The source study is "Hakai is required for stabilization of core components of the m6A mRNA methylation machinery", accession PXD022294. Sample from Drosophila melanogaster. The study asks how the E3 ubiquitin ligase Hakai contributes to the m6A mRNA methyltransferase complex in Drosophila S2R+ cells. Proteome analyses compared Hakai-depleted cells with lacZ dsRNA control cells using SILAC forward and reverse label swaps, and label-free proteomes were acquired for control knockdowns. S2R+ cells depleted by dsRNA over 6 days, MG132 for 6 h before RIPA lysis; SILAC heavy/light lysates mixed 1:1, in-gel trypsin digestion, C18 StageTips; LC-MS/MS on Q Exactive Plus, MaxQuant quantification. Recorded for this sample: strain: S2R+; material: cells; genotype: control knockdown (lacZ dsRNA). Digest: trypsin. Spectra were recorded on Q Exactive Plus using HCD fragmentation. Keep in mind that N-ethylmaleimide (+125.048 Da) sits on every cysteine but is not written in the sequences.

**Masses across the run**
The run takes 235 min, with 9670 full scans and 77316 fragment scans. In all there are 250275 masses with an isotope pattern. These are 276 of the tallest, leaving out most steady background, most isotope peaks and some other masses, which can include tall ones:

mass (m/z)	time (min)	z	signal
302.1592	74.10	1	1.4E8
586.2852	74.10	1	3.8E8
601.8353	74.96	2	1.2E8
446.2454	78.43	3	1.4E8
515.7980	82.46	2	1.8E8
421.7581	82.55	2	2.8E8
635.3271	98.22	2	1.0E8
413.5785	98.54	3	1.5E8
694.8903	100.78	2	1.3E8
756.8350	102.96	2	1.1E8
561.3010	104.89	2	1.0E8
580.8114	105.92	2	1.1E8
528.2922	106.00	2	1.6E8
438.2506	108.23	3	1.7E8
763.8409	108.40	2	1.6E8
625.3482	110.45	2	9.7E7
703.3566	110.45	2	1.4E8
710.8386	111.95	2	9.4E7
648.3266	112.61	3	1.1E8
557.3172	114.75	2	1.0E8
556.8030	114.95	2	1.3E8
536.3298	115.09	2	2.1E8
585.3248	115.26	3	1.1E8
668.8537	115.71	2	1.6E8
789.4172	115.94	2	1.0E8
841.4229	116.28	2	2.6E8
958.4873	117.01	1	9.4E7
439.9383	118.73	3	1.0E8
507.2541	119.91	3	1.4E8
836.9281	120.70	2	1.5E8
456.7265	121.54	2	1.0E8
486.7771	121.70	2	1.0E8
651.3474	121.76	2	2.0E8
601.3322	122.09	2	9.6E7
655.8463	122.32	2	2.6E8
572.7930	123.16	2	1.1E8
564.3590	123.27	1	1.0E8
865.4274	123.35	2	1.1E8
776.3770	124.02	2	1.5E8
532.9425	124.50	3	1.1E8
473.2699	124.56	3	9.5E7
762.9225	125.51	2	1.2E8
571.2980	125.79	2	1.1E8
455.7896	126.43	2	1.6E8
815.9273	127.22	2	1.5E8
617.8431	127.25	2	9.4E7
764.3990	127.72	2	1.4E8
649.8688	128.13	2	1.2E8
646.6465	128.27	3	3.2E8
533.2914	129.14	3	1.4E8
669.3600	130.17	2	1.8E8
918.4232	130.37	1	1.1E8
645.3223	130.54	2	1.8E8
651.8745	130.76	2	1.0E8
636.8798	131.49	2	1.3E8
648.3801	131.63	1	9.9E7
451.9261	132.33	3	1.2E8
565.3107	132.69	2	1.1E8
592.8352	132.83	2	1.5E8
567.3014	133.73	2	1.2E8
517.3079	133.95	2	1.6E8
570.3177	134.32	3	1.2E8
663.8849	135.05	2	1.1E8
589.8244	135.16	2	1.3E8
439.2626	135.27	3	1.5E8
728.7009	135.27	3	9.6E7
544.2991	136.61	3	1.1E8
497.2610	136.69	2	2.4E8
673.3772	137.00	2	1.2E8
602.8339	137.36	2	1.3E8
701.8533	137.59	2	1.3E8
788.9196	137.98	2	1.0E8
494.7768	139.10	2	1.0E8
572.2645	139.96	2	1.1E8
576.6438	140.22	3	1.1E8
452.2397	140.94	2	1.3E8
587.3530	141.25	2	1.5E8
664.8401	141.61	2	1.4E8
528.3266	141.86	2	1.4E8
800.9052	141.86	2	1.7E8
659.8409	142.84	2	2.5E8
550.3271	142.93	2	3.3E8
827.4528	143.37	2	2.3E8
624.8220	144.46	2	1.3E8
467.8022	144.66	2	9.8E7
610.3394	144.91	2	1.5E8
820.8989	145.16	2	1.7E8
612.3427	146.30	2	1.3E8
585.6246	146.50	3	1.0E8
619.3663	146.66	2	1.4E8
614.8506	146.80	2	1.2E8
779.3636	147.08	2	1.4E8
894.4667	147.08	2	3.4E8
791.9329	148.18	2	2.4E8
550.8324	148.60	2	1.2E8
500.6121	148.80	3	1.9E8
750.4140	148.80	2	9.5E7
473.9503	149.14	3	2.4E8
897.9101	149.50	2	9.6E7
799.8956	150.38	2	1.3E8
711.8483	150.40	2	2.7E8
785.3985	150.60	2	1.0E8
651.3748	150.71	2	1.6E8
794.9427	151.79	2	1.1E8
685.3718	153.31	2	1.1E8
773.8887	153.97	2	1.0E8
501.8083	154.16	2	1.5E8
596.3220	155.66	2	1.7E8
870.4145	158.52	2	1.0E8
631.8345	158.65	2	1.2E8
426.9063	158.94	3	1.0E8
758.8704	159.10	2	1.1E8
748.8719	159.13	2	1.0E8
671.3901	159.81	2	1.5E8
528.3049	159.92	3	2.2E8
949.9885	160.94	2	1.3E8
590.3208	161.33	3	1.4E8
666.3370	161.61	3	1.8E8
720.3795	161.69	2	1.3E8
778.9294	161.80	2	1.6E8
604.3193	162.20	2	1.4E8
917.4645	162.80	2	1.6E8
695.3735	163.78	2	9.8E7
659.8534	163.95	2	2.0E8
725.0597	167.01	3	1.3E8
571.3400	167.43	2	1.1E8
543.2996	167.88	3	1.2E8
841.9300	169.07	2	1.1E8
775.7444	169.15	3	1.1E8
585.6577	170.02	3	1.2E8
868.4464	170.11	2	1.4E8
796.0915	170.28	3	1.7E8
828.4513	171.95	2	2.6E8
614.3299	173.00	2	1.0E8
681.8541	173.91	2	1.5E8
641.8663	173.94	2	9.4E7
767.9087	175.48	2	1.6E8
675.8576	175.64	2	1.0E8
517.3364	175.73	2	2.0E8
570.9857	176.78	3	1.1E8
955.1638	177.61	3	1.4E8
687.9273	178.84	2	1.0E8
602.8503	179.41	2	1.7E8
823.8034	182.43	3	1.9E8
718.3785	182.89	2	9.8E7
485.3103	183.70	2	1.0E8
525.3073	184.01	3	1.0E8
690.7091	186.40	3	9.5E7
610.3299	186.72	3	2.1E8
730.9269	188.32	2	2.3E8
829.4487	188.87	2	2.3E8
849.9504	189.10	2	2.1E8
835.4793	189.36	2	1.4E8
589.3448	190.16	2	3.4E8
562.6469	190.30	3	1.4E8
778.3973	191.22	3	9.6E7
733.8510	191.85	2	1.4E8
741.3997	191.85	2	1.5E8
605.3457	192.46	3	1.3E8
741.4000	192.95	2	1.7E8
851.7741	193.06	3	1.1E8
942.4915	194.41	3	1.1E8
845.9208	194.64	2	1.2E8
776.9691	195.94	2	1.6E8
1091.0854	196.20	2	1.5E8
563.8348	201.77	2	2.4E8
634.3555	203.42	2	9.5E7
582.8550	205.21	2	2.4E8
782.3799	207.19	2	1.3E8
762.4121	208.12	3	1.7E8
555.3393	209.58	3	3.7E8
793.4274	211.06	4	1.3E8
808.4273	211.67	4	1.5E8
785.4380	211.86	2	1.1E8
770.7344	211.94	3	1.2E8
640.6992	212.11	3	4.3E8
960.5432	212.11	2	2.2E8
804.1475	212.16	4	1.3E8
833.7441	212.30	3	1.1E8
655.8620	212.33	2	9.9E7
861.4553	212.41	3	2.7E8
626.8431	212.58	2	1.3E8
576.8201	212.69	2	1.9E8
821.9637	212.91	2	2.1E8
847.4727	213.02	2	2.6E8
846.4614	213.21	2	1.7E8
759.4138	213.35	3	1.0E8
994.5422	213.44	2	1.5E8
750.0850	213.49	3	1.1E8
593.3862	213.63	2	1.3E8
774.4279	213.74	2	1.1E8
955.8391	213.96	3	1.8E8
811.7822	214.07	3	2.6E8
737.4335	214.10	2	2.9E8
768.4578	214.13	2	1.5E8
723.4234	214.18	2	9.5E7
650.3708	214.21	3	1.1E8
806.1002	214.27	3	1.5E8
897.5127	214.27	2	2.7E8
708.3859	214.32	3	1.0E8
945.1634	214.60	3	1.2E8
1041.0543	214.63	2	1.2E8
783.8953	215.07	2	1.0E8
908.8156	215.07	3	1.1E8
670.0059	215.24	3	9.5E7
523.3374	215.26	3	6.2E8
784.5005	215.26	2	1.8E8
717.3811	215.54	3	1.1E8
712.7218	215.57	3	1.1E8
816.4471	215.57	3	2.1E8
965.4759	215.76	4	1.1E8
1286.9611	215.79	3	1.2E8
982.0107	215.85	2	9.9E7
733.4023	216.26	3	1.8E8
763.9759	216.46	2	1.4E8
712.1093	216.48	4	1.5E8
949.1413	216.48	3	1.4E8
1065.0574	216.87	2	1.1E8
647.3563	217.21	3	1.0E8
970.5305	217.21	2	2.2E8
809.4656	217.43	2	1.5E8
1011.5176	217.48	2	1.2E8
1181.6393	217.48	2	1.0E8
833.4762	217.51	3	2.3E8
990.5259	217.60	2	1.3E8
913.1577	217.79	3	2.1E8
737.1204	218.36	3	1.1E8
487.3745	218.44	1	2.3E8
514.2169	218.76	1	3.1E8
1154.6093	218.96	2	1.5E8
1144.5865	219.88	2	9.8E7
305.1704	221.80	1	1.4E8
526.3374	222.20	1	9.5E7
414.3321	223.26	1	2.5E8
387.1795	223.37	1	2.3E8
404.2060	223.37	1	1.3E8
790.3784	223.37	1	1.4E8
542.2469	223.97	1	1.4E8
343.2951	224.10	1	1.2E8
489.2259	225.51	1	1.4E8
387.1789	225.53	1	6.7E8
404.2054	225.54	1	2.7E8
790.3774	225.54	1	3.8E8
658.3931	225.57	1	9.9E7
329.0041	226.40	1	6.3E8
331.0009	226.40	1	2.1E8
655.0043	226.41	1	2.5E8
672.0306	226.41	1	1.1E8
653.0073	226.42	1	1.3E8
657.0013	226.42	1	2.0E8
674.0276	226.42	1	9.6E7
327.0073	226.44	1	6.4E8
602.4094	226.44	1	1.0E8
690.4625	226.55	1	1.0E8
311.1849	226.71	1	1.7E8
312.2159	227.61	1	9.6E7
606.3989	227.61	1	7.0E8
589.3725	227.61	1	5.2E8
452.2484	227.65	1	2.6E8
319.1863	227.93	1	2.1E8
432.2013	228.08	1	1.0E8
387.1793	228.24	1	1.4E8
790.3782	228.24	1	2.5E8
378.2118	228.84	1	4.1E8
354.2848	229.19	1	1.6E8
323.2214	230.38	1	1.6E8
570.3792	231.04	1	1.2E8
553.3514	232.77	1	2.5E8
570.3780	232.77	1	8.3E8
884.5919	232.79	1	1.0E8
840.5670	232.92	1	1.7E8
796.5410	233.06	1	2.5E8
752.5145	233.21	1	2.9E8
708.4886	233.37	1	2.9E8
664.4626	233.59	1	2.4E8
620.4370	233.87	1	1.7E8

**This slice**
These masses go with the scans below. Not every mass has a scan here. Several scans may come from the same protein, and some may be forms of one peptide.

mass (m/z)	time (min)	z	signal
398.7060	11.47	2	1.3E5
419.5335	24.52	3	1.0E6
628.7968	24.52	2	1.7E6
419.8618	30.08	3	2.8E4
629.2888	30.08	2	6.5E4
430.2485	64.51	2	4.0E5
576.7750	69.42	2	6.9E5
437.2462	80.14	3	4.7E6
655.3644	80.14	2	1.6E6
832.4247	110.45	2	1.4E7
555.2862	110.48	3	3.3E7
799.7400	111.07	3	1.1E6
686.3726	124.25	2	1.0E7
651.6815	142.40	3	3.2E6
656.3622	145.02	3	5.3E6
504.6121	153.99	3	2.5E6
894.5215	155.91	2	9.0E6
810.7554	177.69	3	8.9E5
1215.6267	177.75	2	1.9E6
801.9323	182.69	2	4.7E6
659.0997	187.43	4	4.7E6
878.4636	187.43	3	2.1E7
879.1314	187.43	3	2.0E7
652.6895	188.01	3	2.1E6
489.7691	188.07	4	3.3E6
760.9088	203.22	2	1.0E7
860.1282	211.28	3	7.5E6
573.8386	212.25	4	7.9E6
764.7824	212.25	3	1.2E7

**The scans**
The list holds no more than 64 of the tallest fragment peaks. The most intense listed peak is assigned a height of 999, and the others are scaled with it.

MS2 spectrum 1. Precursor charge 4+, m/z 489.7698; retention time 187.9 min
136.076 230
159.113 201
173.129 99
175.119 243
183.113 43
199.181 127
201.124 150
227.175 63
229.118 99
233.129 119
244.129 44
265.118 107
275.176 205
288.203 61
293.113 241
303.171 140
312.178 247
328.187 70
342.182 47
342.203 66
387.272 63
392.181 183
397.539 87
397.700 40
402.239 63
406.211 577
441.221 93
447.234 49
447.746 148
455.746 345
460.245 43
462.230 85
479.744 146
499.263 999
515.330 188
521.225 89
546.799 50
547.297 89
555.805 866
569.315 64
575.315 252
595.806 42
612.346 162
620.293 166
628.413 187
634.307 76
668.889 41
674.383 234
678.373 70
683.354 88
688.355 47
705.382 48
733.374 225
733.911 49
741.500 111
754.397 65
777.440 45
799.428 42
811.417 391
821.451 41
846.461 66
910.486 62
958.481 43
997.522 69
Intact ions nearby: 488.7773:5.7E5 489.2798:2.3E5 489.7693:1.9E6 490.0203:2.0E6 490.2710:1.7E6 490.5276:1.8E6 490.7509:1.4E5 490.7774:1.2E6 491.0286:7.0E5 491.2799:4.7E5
First choice: YEVVELLLSVGANKEHR
How sure: 0.99
Alternatives: -
Fragment assignments: 136.076 = Y immonium; 173.129 = LS-CO internal; 175.119 = y(1); 183.113 = LS-H2O internal; 199.181 = LL-CO internal; 201.124 = LS internal; 227.175 = LL internal; 229.118 = EV internal; 244.129 = SVG internal; 265.118 = a(2); 293.113 = b(2); 312.178 = y(2); 328.187 = EVV internal; 342.182 = y(5)++; 342.203 = VEL internal; 392.181 = b(3); 397.700 = y(7)-NH3++; 406.211 = y(7)++; 441.221 = y(3); 447.234 = y(8)-NH3++; 455.746 = y(8)++; 499.263 = y(9)++; 546.799 = y(10)-H2O++; 555.805 = y(10)++; 569.315 = y(4); 612.346 = y(11)++; 620.293 = b(5); 668.889 = y(12)++; 683.354 = y(5); 705.382 = a(6); 733.374 = b(6); 754.397 = y(6); 811.417 = y(7); 846.461 = b(7); 910.486 = y(8); 997.522 = y(9)

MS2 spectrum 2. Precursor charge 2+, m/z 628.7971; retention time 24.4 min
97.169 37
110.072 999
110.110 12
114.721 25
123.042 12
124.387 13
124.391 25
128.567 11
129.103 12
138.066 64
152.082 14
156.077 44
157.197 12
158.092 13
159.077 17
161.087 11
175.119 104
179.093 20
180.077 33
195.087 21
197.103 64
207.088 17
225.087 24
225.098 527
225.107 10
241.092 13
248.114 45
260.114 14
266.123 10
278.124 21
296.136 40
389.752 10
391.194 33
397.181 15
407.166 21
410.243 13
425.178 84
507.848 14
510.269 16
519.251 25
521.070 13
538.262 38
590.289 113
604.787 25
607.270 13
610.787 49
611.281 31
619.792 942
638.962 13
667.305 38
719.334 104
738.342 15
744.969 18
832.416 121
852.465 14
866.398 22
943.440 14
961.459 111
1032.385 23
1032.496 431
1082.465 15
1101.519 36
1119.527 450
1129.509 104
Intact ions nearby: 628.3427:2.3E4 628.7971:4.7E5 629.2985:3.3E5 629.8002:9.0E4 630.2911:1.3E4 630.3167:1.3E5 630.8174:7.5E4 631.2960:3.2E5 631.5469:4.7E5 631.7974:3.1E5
First choice: HSAELEAQSER
How sure: 0.99
Alternatives: -
Fragment assignments: 110.072 = H immonium; 158.092 = y(1)-NH3; 159.077 = SA internal; 175.119 = y(1); 197.103 = a(2); 207.088 = b(2)-H2O; 225.098 = b(2); 278.124 = b(3)-H2O; 296.136 = b(3); 391.194 = y(3); 397.181 = a(4); 407.166 = b(4)-H2O; 425.178 = b(4); 510.269 = a(5); 519.251 = y(4); 538.262 = b(5); 590.289 = y(5); 619.792 = parent-H2O++; 667.305 = b(6); 719.334 = y(6); 738.342 = b(7); 832.416 = y(7); 866.398 = b(8); 943.440 = y(8)-H2O; 961.459 = y(8); 1032.496 = y(9); 1082.465 = b(10); 1101.519 = y(10)-H2O; 1119.527 = y(10)

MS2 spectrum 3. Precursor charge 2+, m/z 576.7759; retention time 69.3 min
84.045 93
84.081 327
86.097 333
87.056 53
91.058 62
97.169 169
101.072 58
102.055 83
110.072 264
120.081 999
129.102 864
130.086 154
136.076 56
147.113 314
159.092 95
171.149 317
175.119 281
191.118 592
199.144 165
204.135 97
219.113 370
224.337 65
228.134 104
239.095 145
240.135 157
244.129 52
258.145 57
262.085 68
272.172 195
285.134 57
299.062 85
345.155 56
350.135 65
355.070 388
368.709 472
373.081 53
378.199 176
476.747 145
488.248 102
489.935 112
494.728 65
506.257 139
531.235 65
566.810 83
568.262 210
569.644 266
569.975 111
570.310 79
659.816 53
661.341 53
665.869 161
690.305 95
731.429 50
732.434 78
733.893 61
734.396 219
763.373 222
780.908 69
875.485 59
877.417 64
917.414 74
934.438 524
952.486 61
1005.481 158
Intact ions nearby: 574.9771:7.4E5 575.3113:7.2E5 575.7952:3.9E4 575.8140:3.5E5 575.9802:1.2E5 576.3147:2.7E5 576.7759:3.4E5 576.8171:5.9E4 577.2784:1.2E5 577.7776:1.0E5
First choice: FAGNWAQSSGK
How sure: 0.99
Alternatives: -
Fragment assignments: 84.045 = Q-NH3 immonium; 84.081 = K-NH3 immonium; 87.056 = N immonium; 101.072 = Q immonium; 120.081 = F immonium; 129.102 = y(1)-H2O; 130.086 = y(1)-NH3; 147.113 = y(1); 159.092 = W immonium; 191.118 = a(2); 204.135 = y(2); 219.113 = b(2); 378.199 = y(4); 488.248 = y(5)-H2O; 494.728 = y(10)-NH3++; 506.257 = y(5); 568.262 = parent-NH3++; 763.373 = y(7); 877.417 = y(8); 917.414 = y(9)-NH3; 934.438 = y(9); 1005.481 = y(10)

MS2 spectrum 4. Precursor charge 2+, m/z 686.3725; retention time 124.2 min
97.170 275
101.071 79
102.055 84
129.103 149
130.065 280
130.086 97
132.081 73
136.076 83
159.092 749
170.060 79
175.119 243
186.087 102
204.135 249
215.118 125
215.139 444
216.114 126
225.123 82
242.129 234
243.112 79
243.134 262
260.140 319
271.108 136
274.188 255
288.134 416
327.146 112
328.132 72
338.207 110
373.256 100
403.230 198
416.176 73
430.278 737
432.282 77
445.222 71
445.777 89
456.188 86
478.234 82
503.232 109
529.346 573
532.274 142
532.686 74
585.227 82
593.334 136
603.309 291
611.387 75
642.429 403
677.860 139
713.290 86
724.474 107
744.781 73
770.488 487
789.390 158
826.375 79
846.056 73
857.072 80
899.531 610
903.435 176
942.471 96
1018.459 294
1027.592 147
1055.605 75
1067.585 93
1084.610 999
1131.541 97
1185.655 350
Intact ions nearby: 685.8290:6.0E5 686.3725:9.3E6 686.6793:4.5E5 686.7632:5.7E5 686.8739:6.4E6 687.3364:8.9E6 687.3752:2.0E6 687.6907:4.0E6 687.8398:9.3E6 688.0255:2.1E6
First choice: WTGQEQLVGVVR
How sure: 0.99
Alternatives: -
Fragment assignments: 101.071 = Q immonium; 102.055 = E immonium; 159.092 = W immonium; 175.119 = y(1); 186.087 = GQ internal; 260.140 = a(2); 274.188 = y(2); 288.134 = b(2); 327.146 = b(3)-H2O; 373.256 = y(3); 416.176 = TGQE internal; 430.278 = y(4); 456.188 = b(4)-NH3; 529.346 = y(5); 585.227 = b(5)-NH3; 593.334 = y(11)++; 642.429 = y(6); 677.860 = parent-NH3++; 713.290 = b(6)-NH3; 770.488 = y(7); 826.375 = b(7)-NH3; 899.531 = y(8); 942.471 = b(8); 1027.592 = y(9); 1067.585 = y(10)-NH3; 1084.610 = y(10); 1185.655 = y(11)
Further peaks fit a co-eluting peptide: ELLDNWAEAQGK, 2+, precursor 687.34. Ions: 204.135 = y(2); 243.134 = b(2); 403.230 = y(4); 532.274 = y(5); 603.309 = y(6); 789.390 = y(7); 903.435 = y(8); 1018.459 = y(9); 1131.541 = y(10)

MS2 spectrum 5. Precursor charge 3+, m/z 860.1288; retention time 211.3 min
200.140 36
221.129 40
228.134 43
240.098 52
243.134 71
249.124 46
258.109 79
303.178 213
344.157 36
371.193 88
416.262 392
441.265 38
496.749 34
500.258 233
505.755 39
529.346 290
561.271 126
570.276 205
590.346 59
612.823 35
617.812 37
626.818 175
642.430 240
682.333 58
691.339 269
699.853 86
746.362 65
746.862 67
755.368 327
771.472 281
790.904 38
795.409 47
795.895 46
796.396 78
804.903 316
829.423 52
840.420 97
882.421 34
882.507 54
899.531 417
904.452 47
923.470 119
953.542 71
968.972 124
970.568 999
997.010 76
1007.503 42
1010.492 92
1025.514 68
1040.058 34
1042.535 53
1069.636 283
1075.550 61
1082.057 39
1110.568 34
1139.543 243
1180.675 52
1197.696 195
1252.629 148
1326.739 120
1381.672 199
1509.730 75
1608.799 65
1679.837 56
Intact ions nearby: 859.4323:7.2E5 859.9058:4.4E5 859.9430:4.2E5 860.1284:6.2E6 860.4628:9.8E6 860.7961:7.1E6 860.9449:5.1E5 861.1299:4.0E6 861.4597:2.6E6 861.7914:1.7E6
First choice: TGGQRPPTQSELEQVAQELLLQR
How sure: 0.90
Alternatives: -
Fragment assignments: 200.140 = QV-CO internal; 228.134 = QV internal; 240.098 = EQ-H2O internal; 243.134 = EL internal; 258.109 = EQ internal; 303.178 = y(2); 344.157 = b(4); 371.193 = LEQ internal; 416.262 = y(3); 441.265 = y(7)-H2O++; 496.749 = b(10)-H2O++; 500.258 = b(5); 505.755 = b(10)++; 529.346 = y(4); 561.271 = b(11)-H2O++; 570.276 = b(11)++; 590.346 = y(10)-H2O++; 617.812 = b(12)-H2O++; 626.818 = b(12)++; 642.430 = y(5); 682.333 = b(13)-H2O++; 691.339 = b(13)++; 746.362 = b(14)-H2O++; 746.862 = b(14)-NH3++; 755.368 = b(14)++; 771.472 = y(6); 795.409 = b(8); 795.895 = b(15)-H2O++; 796.396 = b(15)-NH3++; 804.903 = b(15)++; 840.420 = b(16)++; 882.507 = y(7)-NH3; 899.531 = y(7); 904.452 = b(17)++; 923.470 = b(9); 953.542 = y(8)-NH3; 968.972 = b(18)++; 970.568 = y(8); 1025.514 = b(19)++; 1040.058 = y(18)++; 1069.636 = y(9); 1082.057 = b(20)++; 1139.543 = b(11); 1180.675 = y(10)-NH3; 1197.696 = y(10); 1252.629 = b(12); 1326.739 = y(11); 1381.672 = b(13); 1509.730 = b(14); 1608.799 = b(15); 1679.837 = b(16)

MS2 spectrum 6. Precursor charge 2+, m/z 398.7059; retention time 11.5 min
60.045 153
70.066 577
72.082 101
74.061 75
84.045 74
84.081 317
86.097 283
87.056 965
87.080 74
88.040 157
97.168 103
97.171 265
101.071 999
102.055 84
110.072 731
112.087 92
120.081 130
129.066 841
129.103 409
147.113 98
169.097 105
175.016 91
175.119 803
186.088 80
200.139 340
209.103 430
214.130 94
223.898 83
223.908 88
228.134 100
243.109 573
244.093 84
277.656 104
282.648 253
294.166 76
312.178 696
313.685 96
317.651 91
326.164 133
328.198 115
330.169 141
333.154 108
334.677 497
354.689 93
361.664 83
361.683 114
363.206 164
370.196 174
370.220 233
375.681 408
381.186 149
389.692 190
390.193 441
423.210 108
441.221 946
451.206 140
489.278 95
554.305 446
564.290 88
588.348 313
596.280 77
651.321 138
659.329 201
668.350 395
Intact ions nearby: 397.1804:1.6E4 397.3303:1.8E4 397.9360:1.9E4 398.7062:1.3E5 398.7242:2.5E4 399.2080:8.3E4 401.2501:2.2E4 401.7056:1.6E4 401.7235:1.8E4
First choice: GANIEHR
How sure: 0.99
Alternatives: -
Fragment assignments: 84.045 = E-H2O immonium; 86.097 = L/I immonium; 87.056 = N immonium; 101.071 = a(2); 102.055 = E immonium; 110.072 = H immonium; 112.087 = R-NH3 immonium; 129.066 = b(2); 175.119 = y(1); 186.088 = AN internal; 200.139 = NI-CO internal; 228.134 = NI internal; 243.109 = b(3); 277.656 = y(4)++; 294.166 = y(2)-H2O; 312.178 = y(2); 326.164 = y(5)-NH3++; 334.677 = y(5)++; 361.683 = y(6)-NH3++; 370.196 = y(6)++; 390.193 = parent-NH3++; 423.210 = y(3)-H2O; 441.221 = y(3); 554.305 = y(4); 651.321 = y(5)-NH3; 668.350 = y(5)

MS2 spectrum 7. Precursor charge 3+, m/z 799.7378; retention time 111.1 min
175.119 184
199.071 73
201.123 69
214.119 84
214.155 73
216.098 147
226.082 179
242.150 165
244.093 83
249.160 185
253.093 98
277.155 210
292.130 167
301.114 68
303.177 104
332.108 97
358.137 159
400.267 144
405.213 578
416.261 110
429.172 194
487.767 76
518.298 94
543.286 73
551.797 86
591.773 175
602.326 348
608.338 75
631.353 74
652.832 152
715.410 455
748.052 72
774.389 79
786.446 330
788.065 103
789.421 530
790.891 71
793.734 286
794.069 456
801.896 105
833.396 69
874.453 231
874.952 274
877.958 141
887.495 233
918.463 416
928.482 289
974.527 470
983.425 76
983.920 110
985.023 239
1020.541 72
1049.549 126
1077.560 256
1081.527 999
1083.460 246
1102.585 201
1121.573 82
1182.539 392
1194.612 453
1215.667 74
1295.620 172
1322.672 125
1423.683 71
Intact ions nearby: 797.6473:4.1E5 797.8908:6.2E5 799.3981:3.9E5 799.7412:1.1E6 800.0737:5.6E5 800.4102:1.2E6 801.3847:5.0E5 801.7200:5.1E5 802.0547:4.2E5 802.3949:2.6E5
First choice: (ac)-NSGGAITHSSEVLQSTAISDRPK
How sure: 0.80
Alternatives: -
Fragment assignments: 201.123 = IS internal; 214.155 = LQ-CO internal; 216.098 = a(2); 226.082 = b(2)-H2O; 242.150 = LQ internal; 244.093 = b(2); 301.114 = b(3); 358.137 = b(4); 400.267 = y(3); 429.172 = b(5); 487.767 = y(9)++; 543.286 = y(10)-NH3++; 551.797 = y(10)++; 591.773 = b(12)++; 602.326 = y(5); 608.338 = y(11)++; 715.410 = y(6); 786.446 = y(7); 793.734 = parent-H2O+++; 794.069 = parent-NH3+++; 833.396 = b(17)-NH3++; 877.958 = y(16)++; 887.495 = y(8); 928.482 = y(17)++; 974.527 = y(9); 985.023 = y(18)++; 1020.541 = y(19)++; 1077.560 = y(21)++; 1102.585 = y(10); 1182.539 = b(12); 1215.667 = y(11); 1295.620 = b(13); 1423.683 = b(14)

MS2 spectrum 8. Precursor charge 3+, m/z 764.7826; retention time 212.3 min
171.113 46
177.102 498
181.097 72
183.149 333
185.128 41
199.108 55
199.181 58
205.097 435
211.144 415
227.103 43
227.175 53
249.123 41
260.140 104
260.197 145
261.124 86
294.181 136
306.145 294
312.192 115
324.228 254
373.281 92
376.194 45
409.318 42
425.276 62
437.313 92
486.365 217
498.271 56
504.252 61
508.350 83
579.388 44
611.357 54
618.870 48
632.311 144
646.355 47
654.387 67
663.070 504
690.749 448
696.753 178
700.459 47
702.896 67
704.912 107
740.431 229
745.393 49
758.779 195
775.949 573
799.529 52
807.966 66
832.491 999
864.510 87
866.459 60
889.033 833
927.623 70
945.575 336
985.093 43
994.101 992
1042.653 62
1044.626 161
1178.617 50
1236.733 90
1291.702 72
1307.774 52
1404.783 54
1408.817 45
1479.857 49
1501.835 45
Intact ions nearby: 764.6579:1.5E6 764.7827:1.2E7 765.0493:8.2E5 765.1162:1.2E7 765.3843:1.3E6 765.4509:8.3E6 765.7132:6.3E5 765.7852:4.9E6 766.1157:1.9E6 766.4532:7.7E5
First choice: GFTPLILAATAGHDKVVDILLK
How sure: 0.99
Alternatives: -
Fragment assignments: 171.113 = TP-CO internal; 177.102 = a(2); 181.097 = TP-H2O internal; 183.149 = PL-CO internal; 185.128 = LA internal; 199.108 = TP internal; 199.181 = LI-CO internal; 205.097 = b(2); 211.144 = PL internal; 227.175 = LI internal; 249.123 = FT internal; 260.197 = y(2); 294.181 = TPL-H2O internal; 306.145 = b(3); 312.192 = TPL internal; 324.228 = PLI internal; 373.281 = y(3); 425.276 = TPLI internal; 437.313 = PLIL internal; 486.365 = y(4); 498.271 = b(5)-H2O; 508.350 = PLILA internal; 579.388 = PLILAA internal; 611.357 = b(6)-H2O; 618.870 = y(11)++; 654.387 = y(12)++; 663.070 = y(19)+++; 696.753 = y(20)+++; 700.459 = y(6); 704.912 = y(13)++; 740.431 = y(14)++; 758.779 = parent-H2O+++; 775.949 = y(15)++; 799.529 = y(7); 832.491 = y(16)++; 889.033 = y(17)++; 927.623 = y(8); 945.575 = y(18)++; 985.093 = y(19)-H2O++; 994.101 = y(19)++; 1042.653 = y(9); 1044.626 = y(20)++; 1236.733 = y(11); 1307.774 = y(12); 1408.817 = y(13); 1479.857 = y(14)

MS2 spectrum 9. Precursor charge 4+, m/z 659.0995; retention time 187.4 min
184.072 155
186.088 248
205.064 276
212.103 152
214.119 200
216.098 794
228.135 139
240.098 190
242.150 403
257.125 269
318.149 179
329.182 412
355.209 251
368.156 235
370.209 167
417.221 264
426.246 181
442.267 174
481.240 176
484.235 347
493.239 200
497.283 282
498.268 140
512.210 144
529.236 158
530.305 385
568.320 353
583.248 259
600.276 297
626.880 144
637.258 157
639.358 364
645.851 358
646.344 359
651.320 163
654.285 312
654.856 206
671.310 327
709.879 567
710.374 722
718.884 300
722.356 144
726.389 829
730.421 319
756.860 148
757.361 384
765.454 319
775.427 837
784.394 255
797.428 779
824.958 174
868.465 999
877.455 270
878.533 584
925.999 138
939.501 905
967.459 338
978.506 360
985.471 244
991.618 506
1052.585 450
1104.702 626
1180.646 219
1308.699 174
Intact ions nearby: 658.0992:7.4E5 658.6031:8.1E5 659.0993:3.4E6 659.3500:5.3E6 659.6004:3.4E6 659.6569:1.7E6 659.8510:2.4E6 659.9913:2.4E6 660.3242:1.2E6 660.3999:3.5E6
First choice: AAANSNAALNSVLQQQLAAASAAAAHAK
How sure: 0.99
Alternatives: -
Fragment assignments: 186.088 = AN internal; 214.119 = b(3); 228.135 = LN internal; 242.150 = LQ internal; 257.125 = QQ internal; 355.209 = y(3); 370.209 = LQQ internal; 426.246 = y(4); 497.283 = y(5); 498.268 = LQQQ internal; 512.210 = b(6)-NH3; 529.236 = b(6); 568.320 = y(6); 583.248 = b(7)-NH3; 600.276 = b(7); 639.358 = y(7); 645.851 = y(14)-H2O++; 646.344 = y(14)-NH3++; 654.285 = b(8)-NH3; 654.856 = y(14)++; 671.310 = b(8); 709.879 = y(15)-H2O++; 710.374 = y(15)-NH3++; 718.884 = y(15)++; 726.389 = y(8); 775.427 = y(16)++; 784.394 = b(9); 797.428 = y(9); 824.958 = y(17)++; 868.465 = y(10); 939.501 = y(11); 967.459 = b(11)-H2O; 985.471 = b(11); 1052.585 = y(12); 1180.646 = y(13); 1308.699 = y(14)
Further peaks fit a co-eluting peptide: GM(ox)LAYAYNVTM(ox)SLIQNR, 3+, precursor 659.66. Ions: 205.064 = b(2); 318.149 = b(3); 417.221 = y(3); 530.305 = y(4); 730.421 = y(6); 877.455 = y(7); 978.506 = y(8)

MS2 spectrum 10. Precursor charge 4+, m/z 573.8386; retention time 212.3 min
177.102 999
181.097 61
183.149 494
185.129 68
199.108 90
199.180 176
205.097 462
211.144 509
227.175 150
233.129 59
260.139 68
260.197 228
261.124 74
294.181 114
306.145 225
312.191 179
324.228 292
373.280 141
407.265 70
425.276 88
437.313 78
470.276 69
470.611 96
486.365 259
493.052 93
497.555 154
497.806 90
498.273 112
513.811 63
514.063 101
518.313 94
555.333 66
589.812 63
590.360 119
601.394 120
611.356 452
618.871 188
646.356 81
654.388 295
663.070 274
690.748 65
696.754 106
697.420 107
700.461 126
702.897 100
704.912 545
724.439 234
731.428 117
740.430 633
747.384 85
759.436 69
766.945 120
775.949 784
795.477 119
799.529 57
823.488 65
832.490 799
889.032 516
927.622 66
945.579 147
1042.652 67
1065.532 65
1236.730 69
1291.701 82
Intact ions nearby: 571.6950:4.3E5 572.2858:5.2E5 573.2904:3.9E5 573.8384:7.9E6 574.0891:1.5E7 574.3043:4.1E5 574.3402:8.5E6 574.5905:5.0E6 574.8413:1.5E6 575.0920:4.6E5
The same neutral mass as scan 8, at another charge and at about the same time. Shared peaks include scan 8's y(13)++, y(14)++, y(15)++, y(16)++, y(17)++, y(18)++, y(19)+++ and y(20)+++.
First choice: GFTPLILAATAGHDKVVDILLK
How sure: 0.99
Alternatives: -
Fragment assignments: 177.102 = a(2); 181.097 = TP-H2O internal; 183.149 = PL-CO internal; 185.129 = LA internal; 199.108 = TP internal; 199.180 = LI-CO internal; 205.097 = b(2); 211.144 = PL internal; 227.175 = LI internal; 260.197 = y(2); 294.181 = TPL-H2O internal; 306.145 = b(3); 312.191 = TPL internal; 324.228 = PLI internal; 373.280 = y(3); 425.276 = TPLI internal; 437.313 = PLIL internal; 470.276 = y(13)+++; 470.611 = y(13)+++ isotope; 486.365 = y(4); 497.555 = y(19)++++; 497.806 = y(19)++++ isotope; 498.273 = b(5)-H2O; 555.333 = y(16)+++; 590.360 = y(10)++; 601.394 = y(5); 611.356 = b(6)-H2O; 618.871 = y(11)++; 654.388 = y(12)++; 663.070 = y(19)+++; 696.754 = y(20)+++; 700.461 = y(6); 704.912 = y(13)++; 724.439 = b(7)-H2O; 731.428 = y(14)-H2O++; 740.430 = y(14)++; 766.945 = y(15)-H2O++; 775.949 = y(15)++; 795.477 = b(8)-H2O; 799.529 = y(7); 823.488 = y(16)-H2O++; 832.490 = y(16)++; 889.032 = y(17)++; 927.622 = y(8); 945.579 = y(18)++; 1042.652 = y(9); 1236.730 = y(11)

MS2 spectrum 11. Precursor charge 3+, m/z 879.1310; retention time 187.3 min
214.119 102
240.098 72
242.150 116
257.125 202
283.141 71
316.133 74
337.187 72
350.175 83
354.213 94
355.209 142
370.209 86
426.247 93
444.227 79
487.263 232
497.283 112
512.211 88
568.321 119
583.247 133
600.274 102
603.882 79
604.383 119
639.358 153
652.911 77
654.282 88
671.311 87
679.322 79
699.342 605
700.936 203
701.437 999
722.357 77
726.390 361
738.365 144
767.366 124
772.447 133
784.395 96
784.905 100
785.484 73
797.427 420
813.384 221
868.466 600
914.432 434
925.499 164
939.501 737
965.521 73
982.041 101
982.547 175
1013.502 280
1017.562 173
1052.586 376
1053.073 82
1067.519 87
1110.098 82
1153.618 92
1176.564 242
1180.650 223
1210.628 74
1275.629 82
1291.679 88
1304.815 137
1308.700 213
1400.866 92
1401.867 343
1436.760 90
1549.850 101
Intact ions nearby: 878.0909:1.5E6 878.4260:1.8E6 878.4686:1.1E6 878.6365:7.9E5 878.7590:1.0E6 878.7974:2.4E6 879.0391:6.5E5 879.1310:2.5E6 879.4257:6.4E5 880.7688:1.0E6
First choice: AAANSNAALNSVLQQQLAAASAAAAHAK with an M+2 precursor
How sure: 0.99
Alternatives: -
Fragment assignments: 214.119 = b(3); 242.150 = LQ internal; 257.125 = QQ internal; 355.209 = y(3); 370.209 = LQQ internal; 426.247 = y(4); 497.283 = y(5); 512.211 = b(6)-NH3; 568.321 = y(6); 583.247 = b(7)-NH3; 600.274 = b(7); 639.358 = y(7); 654.282 = b(8)-NH3; 671.311 = b(8); 726.390 = y(8); 767.366 = b(9)-NH3; 784.395 = b(9); 797.427 = y(9); 868.466 = y(10); 925.499 = y(19)++; 939.501 = y(11); 982.041 = y(20)++; 982.547 = y(20)++ isotope; 1017.562 = y(21)++; 1052.586 = y(12); 1053.073 = y(22)++; 1067.519 = b(12)-NH3; 1110.098 = y(23)++; 1153.618 = y(24)++; 1180.650 = y(13); 1210.628 = y(25)++; 1291.679 = y(14)-NH3; 1308.700 = y(14); 1436.760 = y(15); 1549.850 = y(16)

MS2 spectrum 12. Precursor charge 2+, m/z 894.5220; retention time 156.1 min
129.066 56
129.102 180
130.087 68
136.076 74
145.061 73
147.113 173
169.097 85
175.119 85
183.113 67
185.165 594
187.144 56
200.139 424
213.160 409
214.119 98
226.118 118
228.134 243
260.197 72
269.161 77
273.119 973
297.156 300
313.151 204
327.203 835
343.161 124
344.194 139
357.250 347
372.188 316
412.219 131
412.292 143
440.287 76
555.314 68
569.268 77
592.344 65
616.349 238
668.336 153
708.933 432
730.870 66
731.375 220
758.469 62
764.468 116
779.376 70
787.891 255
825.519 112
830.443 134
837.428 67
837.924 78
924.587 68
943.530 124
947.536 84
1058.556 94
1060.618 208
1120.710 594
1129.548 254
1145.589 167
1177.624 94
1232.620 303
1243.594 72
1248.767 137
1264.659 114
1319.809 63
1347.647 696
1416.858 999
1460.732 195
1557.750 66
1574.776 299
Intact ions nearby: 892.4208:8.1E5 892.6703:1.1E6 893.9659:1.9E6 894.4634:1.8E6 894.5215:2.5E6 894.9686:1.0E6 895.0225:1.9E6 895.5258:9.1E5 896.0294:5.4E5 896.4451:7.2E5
First choice: SGQVPAGAPVVGVQAIPLK
How sure: 0.99
Alternatives: -
Fragment assignments: 129.102 = y(1)-H2O; 130.087 = y(1)-NH3; 145.061 = b(2); 147.113 = y(1); 226.118 = PAG internal; 260.197 = y(2); 273.119 = b(3); 297.156 = PAGA internal; 344.194 = a(4); 357.250 = y(3); 372.188 = b(4); 668.336 = b(8); 708.933 = y(15)++; 758.469 = y(16)++; 825.519 = y(8); 924.587 = y(9); 1120.710 = y(11); 1248.767 = y(13); 1319.809 = y(14); 1416.858 = y(15)

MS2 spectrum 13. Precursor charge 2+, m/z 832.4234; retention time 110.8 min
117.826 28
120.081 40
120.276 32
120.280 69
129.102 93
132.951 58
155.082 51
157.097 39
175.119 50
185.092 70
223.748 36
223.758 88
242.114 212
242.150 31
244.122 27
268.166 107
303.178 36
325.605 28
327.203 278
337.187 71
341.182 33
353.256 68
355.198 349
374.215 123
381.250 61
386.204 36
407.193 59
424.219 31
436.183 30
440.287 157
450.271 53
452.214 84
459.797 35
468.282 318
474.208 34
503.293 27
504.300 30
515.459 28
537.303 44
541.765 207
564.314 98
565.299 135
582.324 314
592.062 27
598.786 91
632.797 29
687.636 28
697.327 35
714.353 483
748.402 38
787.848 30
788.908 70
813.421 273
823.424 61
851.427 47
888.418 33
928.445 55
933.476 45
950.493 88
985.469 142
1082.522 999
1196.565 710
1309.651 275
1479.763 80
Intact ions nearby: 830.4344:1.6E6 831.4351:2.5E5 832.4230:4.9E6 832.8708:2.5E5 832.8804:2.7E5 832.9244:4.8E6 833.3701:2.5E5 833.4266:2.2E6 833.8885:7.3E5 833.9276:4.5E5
First choice: SPGLINPGDVPQDAQR
How sure: 0.99
Alternatives: -
Fragment assignments: 155.082 = PG internal; 157.097 = a(2); 175.119 = y(1); 185.092 = b(2); 242.114 = b(3); 268.166 = PGL internal; 303.178 = y(2); 327.203 = a(4); 337.187 = b(4)-H2O; 355.198 = b(4); 374.215 = y(3); 381.250 = PGLI internal; 440.287 = a(5); 450.271 = b(5)-H2O; 468.282 = b(5); 541.765 = y(10)++; 564.314 = b(6)-H2O; 565.299 = b(6)-NH3; 582.324 = b(6); 598.786 = y(11)++; 697.327 = y(6)-NH3; 714.353 = y(6); 788.908 = y(15)++; 813.421 = y(7); 823.424 = parent-H2O++; 851.427 = b(9); 928.445 = y(8); 933.476 = b(10)-NH3; 950.493 = b(10); 985.469 = y(9); 1082.522 = y(10); 1196.565 = y(11); 1309.651 = y(12); 1479.763 = y(14)

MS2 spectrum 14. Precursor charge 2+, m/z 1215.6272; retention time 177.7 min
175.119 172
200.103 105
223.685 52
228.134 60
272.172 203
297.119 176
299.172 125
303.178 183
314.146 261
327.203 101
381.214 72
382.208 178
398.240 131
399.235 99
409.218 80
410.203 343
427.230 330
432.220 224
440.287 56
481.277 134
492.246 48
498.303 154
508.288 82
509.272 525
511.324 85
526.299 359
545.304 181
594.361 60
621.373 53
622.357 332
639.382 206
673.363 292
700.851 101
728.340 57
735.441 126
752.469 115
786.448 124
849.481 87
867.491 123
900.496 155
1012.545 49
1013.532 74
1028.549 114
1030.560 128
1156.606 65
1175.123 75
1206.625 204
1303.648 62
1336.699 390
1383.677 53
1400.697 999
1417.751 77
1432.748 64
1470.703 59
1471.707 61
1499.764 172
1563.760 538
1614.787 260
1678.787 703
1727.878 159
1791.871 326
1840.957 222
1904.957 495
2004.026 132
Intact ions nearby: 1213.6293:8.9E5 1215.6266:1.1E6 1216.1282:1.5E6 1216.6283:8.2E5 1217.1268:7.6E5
First choice: QANLVLLDYPM(ox)QQNIQLEQR
How sure: 0.99
Alternatives: -
Fragment assignments: 175.119 = y(1); 200.103 = b(2); 228.134 = NL internal; 297.119 = b(3)-NH3; 299.172 = ANL internal; 303.178 = y(2); 314.146 = b(3); 327.203 = NLV internal; 398.240 = ANLV internal; 399.235 = a(4); 409.218 = b(4)-H2O; 410.203 = b(4)-NH3; 427.230 = b(4); 432.220 = y(3); 440.287 = NLVL internal; 498.303 = a(5); 508.288 = b(5)-H2O; 509.272 = b(5)-NH3; 526.299 = b(5); 545.304 = y(4); 621.373 = b(6)-H2O; 622.357 = b(6)-NH3; 639.382 = b(6); 673.363 = y(5); 700.851 = y(11)++; 728.340 = PM(ox)QQNI internal; 735.441 = b(7)-NH3; 752.469 = b(7); 786.448 = y(6); 849.481 = b(8)-H2O; 867.491 = b(8); 900.496 = y(7); 1012.545 = b(9)-H2O; 1013.532 = b(9)-NH3; 1028.549 = y(8); 1030.560 = b(9); 1156.606 = y(9); 1206.625 = parent-H2O++; 1303.648 = y(10); 1336.699 = y(11)-CH4SO; 1383.677 = y(11)-NH3; 1400.697 = y(11); 1499.764 = y(12)-CH4SO; 1563.760 = y(12); 1614.787 = y(13)-CH4SO; 1678.787 = y(13); 1727.878 = y(14)-CH4SO; 1791.871 = y(14); 1840.957 = y(15)-CH4SO; 1904.957 = y(15); 2004.026 = y(16)

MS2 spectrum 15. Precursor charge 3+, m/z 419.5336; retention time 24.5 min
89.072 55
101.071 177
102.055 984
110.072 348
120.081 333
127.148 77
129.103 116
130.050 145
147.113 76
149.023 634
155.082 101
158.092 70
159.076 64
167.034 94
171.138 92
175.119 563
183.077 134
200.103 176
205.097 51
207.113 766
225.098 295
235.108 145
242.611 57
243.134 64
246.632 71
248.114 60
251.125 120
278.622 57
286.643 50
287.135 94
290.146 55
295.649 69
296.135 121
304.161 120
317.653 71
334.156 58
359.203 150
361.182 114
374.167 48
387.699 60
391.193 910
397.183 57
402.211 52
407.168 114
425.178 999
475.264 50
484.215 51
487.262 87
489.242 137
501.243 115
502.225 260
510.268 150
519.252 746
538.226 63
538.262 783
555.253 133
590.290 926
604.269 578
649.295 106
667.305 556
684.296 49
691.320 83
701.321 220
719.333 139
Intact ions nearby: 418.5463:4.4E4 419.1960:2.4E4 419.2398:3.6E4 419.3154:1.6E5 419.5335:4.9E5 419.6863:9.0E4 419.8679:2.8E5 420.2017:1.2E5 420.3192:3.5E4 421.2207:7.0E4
Same neutral mass as scan 2, at another charge and at about the same time. Recurring here: that scan's b(4), b(5), b(6), y(1), y(3), y(4), y(5) and y(6).
First choice: HSAELEAQSER
How sure: 0.99
Alternatives: -
Fragment assignments: 101.071 = Q immonium; 102.055 = E immonium; 110.072 = H immonium; 158.092 = y(1)-NH3; 159.076 = SA internal; 175.119 = y(1); 200.103 = AQ internal; 225.098 = b(2); 243.134 = EL internal; 251.125 = y(4)-H2O++; 286.643 = y(5)-H2O++; 287.135 = y(2)-NH3; 295.649 = y(5)++; 296.135 = b(3); 304.161 = y(2); 334.156 = b(6)++; 374.167 = y(3)-NH3; 391.193 = y(3); 397.183 = a(4); 407.168 = b(4)-H2O; 425.178 = b(4); 501.243 = y(4)-H2O; 502.225 = y(4)-NH3; 510.268 = a(5); 519.252 = y(4); 538.262 = b(5); 590.290 = y(5); 649.295 = b(6)-H2O; 667.305 = b(6); 701.321 = y(6)-H2O; 719.333 = y(6)

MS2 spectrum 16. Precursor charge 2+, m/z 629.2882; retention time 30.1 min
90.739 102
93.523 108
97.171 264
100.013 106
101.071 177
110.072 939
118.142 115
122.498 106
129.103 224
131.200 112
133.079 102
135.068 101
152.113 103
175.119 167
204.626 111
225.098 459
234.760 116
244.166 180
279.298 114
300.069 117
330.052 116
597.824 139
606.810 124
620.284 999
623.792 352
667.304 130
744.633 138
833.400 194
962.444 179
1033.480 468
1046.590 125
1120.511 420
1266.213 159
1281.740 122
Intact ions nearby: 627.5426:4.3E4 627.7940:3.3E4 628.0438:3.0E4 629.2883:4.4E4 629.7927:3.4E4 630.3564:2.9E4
Compared with scan 2, the neutral mass is about 0.98 Da heavier. Shared peaks include scan 2's b(2), b(6) and y(1). Shifted by that mass: that scan's y(7) to 833.400, y(8) to 962.444, y(9) to 1033.480, y(10) to 1120.511.
First choice: HSAELEAQ(deam)SER
How sure: 0.90
Alternatives: -
Fragment assignments: 110.072 = H immonium; 175.119 = y(1); 225.098 = b(2); 620.284 = parent-H2O++; 667.304 = b(6); 833.400 = y(7); 962.444 = y(8); 1033.480 = y(9); 1120.511 = y(10)

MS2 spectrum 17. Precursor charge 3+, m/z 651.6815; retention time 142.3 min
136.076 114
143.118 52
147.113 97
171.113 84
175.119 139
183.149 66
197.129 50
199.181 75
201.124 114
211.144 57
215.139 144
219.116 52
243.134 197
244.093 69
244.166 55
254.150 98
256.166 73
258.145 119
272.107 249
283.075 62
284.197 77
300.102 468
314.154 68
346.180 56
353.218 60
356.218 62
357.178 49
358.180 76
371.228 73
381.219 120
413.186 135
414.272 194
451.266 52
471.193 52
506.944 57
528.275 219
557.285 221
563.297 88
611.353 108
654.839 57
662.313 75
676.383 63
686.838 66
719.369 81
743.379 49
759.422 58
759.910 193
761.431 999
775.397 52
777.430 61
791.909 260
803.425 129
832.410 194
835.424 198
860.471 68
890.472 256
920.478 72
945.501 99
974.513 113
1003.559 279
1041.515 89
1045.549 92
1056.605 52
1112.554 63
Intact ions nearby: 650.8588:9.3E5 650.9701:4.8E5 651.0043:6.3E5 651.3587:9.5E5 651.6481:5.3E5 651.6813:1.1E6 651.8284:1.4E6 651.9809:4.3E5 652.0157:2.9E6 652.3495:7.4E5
First choice: LGISPLM(ox)LAAM(ox)NGHTPAVK
How sure: 0.99
Alternatives: -
Fragment assignments: 143.118 = a(2); 147.113 = y(1); 171.113 = b(2); 284.197 = b(3); 353.218 = b(4)-H2O; 371.228 = b(4); 414.272 = y(4); 557.285 = y(16)+++; 654.839 = y(13)-CH4SO++; 686.838 = y(13)++; 743.379 = y(14)++; 759.910 = y(15)-CH4SO++; 791.909 = y(15)++; 803.425 = y(16)-CH4SO++; 835.424 = y(16)++; 920.478 = y(18)++; 1041.515 = y(10); 1112.554 = y(11)

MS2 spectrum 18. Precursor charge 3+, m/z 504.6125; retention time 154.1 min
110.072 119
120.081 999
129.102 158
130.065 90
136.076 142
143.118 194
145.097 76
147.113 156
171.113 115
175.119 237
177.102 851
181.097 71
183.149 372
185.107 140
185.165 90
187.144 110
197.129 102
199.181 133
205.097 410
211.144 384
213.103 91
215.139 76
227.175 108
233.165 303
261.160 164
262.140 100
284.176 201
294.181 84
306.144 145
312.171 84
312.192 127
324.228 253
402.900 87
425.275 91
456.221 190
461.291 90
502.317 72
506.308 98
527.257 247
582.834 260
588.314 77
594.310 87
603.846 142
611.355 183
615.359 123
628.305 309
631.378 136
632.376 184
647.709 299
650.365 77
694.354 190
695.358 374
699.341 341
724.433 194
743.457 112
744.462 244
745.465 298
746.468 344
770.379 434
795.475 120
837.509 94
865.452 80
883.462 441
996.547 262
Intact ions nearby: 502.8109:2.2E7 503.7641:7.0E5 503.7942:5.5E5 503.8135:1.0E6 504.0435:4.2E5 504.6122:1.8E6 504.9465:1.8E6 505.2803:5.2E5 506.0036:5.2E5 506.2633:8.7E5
Compared with scan 10, the neutral mass is about 780.51 Da lighter. The peaks in common include scan 10's b(2) and b(3). Moved by the same mass, divided by the ion's charge: scan 10's y(8) to 147.113 (y(1) here), y(9) to 262.140 (y(2) here), y(11) to 456.221 (y(4) here), y(19)+++ to 402.900 (y(12)+++ here).
First choice: GFTPLILAATAGHDK
How sure: 0.99
Alternatives: -
Fragment assignments: 110.072 = H immonium; 120.081 = F immonium; 129.102 = y(1)-H2O; 147.113 = y(1); 177.102 = a(2); 183.149 = PL-CO internal; 199.181 = LI-CO internal; 205.097 = b(2); 211.144 = PL internal; 227.175 = LI internal; 262.140 = y(2); 294.181 = TPL-H2O internal; 306.144 = b(3); 312.192 = TPL internal; 324.228 = PLI internal; 402.900 = y(12)+++; 425.275 = TPLI internal; 456.221 = y(4); 527.257 = y(5); 603.846 = y(12)++; 611.355 = b(6)-H2O; 628.305 = y(6); 699.341 = y(7); 724.433 = b(7)-H2O; 770.379 = y(8); 795.475 = b(8)-H2O; 865.452 = y(9)-H2O; 883.462 = y(9); 996.547 = y(10)

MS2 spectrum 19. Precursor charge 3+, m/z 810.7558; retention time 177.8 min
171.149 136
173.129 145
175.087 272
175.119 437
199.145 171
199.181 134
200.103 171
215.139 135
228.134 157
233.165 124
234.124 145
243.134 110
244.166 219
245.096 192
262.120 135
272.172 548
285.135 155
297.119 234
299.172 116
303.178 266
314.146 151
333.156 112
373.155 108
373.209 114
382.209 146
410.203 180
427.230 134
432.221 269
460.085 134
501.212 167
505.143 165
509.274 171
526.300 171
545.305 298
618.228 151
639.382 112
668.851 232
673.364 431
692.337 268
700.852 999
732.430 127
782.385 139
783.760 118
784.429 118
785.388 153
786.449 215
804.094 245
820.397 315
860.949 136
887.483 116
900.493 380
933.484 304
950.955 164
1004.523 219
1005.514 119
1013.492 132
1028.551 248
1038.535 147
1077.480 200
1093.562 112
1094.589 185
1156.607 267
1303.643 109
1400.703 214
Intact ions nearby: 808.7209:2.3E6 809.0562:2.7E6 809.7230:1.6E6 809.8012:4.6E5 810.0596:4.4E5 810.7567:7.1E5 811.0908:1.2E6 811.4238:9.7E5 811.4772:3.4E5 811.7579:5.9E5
The same neutral mass as scan 14, at another charge and at about the same time. Recurring here: scan 14's y(5), y(6), y(7), y(8), y(9), y(10), y(11) and y(11)++.
First choice: QANLVLLDYPM(ox)QQNIQLEQR
How sure: 0.99
Alternatives: -
Fragment assignments: 175.119 = y(1); 200.103 = b(2); 215.139 = LE-CO internal; 228.134 = NL internal; 243.134 = LE internal; 245.096 = PM(ox) internal; 297.119 = b(3)-NH3; 299.172 = ANL internal; 303.178 = y(2); 314.146 = b(3); 373.155 = PM(ox)Q internal; 410.203 = b(4)-NH3; 427.230 = b(4); 432.221 = y(3); 501.212 = PM(ox)QQ internal; 509.274 = b(5)-NH3; 526.300 = b(5); 545.305 = y(4); 639.382 = b(6); 668.851 = y(11)-CH4SO++; 673.364 = y(5); 692.337 = y(11)-NH3++; 700.852 = y(11)++; 782.385 = y(12)++; 786.449 = y(6); 900.493 = y(7); 1028.551 = y(8); 1156.607 = y(9); 1303.643 = y(10); 1400.703 = y(11)
Further peaks fit a co-eluting peptide: CM(ox)ELALGDVM(ox)NIR, 2+, precursor 811.37. Ions: 505.143 = b(3); 618.228 = b(4); 820.397 = y(7); 933.484 = y(8); 1004.523 = y(9)

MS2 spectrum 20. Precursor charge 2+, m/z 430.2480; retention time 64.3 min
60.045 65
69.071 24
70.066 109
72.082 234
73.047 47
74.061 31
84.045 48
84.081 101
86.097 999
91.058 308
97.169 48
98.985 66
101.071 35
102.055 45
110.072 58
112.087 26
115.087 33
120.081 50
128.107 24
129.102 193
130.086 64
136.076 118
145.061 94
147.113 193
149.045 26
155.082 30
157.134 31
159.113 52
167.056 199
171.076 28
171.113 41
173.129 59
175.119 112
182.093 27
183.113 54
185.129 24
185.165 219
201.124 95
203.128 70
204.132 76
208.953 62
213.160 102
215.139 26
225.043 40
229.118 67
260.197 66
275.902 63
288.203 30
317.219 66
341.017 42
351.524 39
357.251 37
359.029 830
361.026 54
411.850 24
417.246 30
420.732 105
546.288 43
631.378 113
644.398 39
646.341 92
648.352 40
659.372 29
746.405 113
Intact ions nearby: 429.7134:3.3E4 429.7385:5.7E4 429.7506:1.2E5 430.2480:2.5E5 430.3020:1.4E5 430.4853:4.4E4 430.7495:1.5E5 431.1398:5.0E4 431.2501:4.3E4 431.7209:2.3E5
First choice: SGASSLPLK
How sure: 0.99
Alternatives: -
Fragment assignments: 60.045 = a(1); 70.066 = P immonium; 84.081 = K-NH3 immonium; 86.097 = L/I immonium; 129.102 = y(1)-H2O; 130.086 = y(1)-NH3; 145.061 = b(2); 147.113 = y(1); 260.197 = y(2); 357.251 = y(3); 644.398 = y(6)

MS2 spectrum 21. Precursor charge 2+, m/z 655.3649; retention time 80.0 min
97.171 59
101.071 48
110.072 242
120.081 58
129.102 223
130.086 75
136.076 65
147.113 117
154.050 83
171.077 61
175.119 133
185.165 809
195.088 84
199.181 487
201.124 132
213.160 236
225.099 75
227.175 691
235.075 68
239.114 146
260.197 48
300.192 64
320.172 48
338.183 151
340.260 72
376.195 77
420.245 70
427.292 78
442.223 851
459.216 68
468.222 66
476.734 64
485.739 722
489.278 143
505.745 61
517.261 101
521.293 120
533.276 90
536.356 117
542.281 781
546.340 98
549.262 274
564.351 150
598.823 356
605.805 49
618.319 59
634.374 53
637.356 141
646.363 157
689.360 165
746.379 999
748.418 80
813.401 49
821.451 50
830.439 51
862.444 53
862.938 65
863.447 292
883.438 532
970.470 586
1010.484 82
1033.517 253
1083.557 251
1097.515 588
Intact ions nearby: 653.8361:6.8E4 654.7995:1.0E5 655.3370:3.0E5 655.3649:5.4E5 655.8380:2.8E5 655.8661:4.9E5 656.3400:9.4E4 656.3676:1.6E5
First choice: LLLSHGAEINSR
How sure: 0.99
Alternatives: -
Fragment assignments: 110.072 = H immonium; 175.119 = y(1); 195.088 = HG internal; 199.181 = a(2); 201.124 = LS internal; 225.099 = SH internal; 227.175 = b(2); 320.172 = LSH-H2O internal; 338.183 = LSH internal; 340.260 = b(3); 376.195 = y(3); 427.292 = b(4); 442.223 = y(8)++; 476.734 = y(9)-H2O++; 485.739 = y(9)++; 489.278 = y(4); 533.276 = y(10)-H2O++; 536.356 = a(5); 542.281 = y(10)++; 546.340 = b(5)-H2O; 564.351 = b(5); 598.823 = y(11)++; 618.319 = y(5); 646.363 = parent-H2O++; 689.360 = y(6); 746.379 = y(7); 821.451 = b(8); 883.438 = y(8); 970.470 = y(9); 1083.557 = y(10)
Further peaks fit a co-eluting peptide: VISM(ox)DNITSSVK, 2+, precursor 655.34. Ions: 147.113 = y(1); 213.160 = b(2); 300.192 = b(3); 420.245 = y(4); 521.293 = y(5); 634.374 = y(6); 748.418 = y(7); 863.447 = y(8); 1010.484 = y(9); 1097.515 = y(10)

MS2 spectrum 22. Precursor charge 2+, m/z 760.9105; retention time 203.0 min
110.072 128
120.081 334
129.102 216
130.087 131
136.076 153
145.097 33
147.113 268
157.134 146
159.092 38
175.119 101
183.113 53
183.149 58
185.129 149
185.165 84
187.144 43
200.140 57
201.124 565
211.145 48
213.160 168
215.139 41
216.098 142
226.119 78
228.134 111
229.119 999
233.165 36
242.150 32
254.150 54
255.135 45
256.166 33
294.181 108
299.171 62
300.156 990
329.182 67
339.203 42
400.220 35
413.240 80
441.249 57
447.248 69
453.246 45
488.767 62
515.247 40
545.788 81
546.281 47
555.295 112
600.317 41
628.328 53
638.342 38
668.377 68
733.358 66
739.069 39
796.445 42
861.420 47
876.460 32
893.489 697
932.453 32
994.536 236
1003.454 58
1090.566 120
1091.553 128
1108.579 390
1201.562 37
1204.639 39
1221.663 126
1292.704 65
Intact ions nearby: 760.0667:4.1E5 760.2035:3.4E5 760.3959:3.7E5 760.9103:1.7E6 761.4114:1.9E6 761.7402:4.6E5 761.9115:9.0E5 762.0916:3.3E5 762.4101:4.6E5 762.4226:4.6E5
First choice: DLALNTPQLNFFK
How sure: 0.99
Alternatives: -
Fragment assignments: 120.081 = F immonium; 129.102 = y(1)-H2O; 130.087 = y(1)-NH3; 147.113 = y(1); 157.134 = LA-CO internal; 185.129 = LA internal; 200.140 = LN-CO internal; 201.124 = a(2); 216.098 = NT internal; 226.119 = PQ internal; 228.134 = LN internal; 229.119 = b(2); 242.150 = QL internal; 294.181 = y(2); 299.171 = ALN internal; 300.156 = b(3); 329.182 = LNT internal; 339.203 = PQL internal; 400.220 = ALNT internal; 413.240 = b(4); 441.249 = y(3); 447.248 = y(7)++; 453.246 = PQLN internal; 488.767 = y(8)-H2O++; 545.788 = y(9)-H2O++; 546.281 = y(9)-NH3++; 555.295 = y(4); 600.317 = PQLNF internal; 628.328 = b(6); 638.342 = y(11)-NH3++; 668.377 = y(5); 876.460 = y(7)-NH3; 893.489 = y(7); 994.536 = y(8); 1090.566 = y(9)-H2O; 1091.553 = y(9)-NH3; 1108.579 = y(9); 1204.639 = y(10)-NH3; 1221.663 = y(10); 1292.704 = y(11)

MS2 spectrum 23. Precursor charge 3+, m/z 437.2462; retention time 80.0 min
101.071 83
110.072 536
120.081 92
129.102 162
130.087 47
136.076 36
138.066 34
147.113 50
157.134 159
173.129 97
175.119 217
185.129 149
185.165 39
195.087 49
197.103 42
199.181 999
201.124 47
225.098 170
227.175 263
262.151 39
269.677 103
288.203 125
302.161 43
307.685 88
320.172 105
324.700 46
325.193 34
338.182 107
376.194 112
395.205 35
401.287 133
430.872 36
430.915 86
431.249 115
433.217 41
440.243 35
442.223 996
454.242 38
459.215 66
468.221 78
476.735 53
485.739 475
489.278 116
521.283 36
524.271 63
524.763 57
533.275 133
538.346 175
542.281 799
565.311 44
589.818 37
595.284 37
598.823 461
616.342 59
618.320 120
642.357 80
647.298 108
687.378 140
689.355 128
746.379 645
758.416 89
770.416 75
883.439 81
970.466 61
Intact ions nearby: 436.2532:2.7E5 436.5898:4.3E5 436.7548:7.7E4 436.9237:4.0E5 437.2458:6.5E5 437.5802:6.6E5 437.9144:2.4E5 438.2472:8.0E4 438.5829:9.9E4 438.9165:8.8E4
Same neutral mass as scan 21, at another charge and at about the same time. The peaks in common include scan 21's y(6), y(7), y(8), y(8)++, y(9), y(9)++, y(10)++ and y(11)++.
First choice: LLLSHGAEINSR
How sure: 0.99
Alternatives: -
Fragment assignments: 110.072 = H immonium; 175.119 = y(1); 195.087 = HG internal; 197.103 = SH-CO internal; 199.181 = a(2); 225.098 = SH internal; 227.175 = b(2); 262.151 = y(2); 320.172 = LSH-H2O internal; 338.182 = LSH internal; 376.194 = y(3); 395.205 = LSHG internal; 433.217 = y(8)-H2O++; 442.223 = y(8)++; 476.735 = y(9)-H2O++; 485.739 = y(9)++; 489.278 = y(4); 533.275 = y(10)-H2O++; 542.281 = y(10)++; 589.818 = y(11)-H2O++; 598.823 = y(11)++; 618.320 = y(5); 689.355 = y(6); 746.379 = y(7); 883.439 = y(8); 970.466 = y(9)
Further peaks fit a co-eluting peptide: SIREGVQHLIR, 3+, precursor 436.59. Ions: 201.124 = b(2); 288.203 = y(2); 401.287 = y(3); 538.346 = y(4); 642.357 = b(6); 770.416 = b(7)

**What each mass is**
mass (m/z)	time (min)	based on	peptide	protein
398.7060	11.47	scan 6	GANIEHR	mask
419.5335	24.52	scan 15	HSAELEAQSER	mask
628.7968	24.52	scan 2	HSAELEAQSER	mask
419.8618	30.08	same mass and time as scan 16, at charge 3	HSAELEAQ(deam)SER	mask
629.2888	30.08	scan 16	HSAELEAQ(deam)SER	mask
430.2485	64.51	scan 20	SGASSLPLK	mask
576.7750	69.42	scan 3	FAGNWAQSSGK	mask
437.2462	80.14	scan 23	LLLSHGAEINSR	mask
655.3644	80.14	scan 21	LLLSHGAEINSR	mask
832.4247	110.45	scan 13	SPGLINPGDVPQDAQR	mask
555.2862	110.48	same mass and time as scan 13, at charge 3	SPGLINPGDVPQDAQR	mask
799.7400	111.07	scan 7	(ac)-NSGGAITHSSEVLQSTAISDRPK (uncertain)	mask, if the peptide is right
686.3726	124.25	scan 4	WTGQEQLVGVVR	mask
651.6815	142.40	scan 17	LGISPLM(ox)LAAM(ox)NGHTPAVK	mask
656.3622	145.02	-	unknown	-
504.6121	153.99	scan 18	GFTPLILAATAGHDK	mask
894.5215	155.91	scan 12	SGQVPAGAPVVGVQAIPLK	mask
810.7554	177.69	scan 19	QANLVLLDYPM(ox)QQNIQLEQR	mask
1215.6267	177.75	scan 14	QANLVLLDYPM(ox)QQNIQLEQR	mask
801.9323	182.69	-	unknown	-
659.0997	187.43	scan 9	AAANSNAALNSVLQQQLAAASAAAAHAK	mask
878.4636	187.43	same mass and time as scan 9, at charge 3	AAANSNAALNSVLQQQLAAASAAAAHAK	mask
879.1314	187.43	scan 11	AAANSNAALNSVLQQQLAAASAAAAHAK with an M+2 precursor	mask
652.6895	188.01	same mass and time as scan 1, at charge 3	YEVVELLLSVGANKEHR	mask
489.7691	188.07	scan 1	YEVVELLLSVGANKEHR	mask
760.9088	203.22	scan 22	DLALNTPQLNFFK	mask
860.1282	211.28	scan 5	TGGQRPPTQSELEQVAQELLLQR	mask
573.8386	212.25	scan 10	GFTPLILAATAGHDKVVDILLK	mask
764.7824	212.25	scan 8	GFTPLILAATAGHDKVVDILLK	mask

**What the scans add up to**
- Scans 1, 2, 3, 4, 5, 6, 8, 9, 10, 11, 12, 13, 14, 15, 16, 17, 18, 19, 20, 21, 22 and 23: 16 peptides of Ankyrin repeat and KH domain-containing protein mask (mask, Q9VCA8). These scans cover residues 1558-1570, 1772-1780, 1822-1849, 1919-1977, 2119-2160, 2336-2342, 2346-2378, 2393-2409, 2431-2442 and 2447-2465 of its 4001 residues. Scan 7 may belong here too.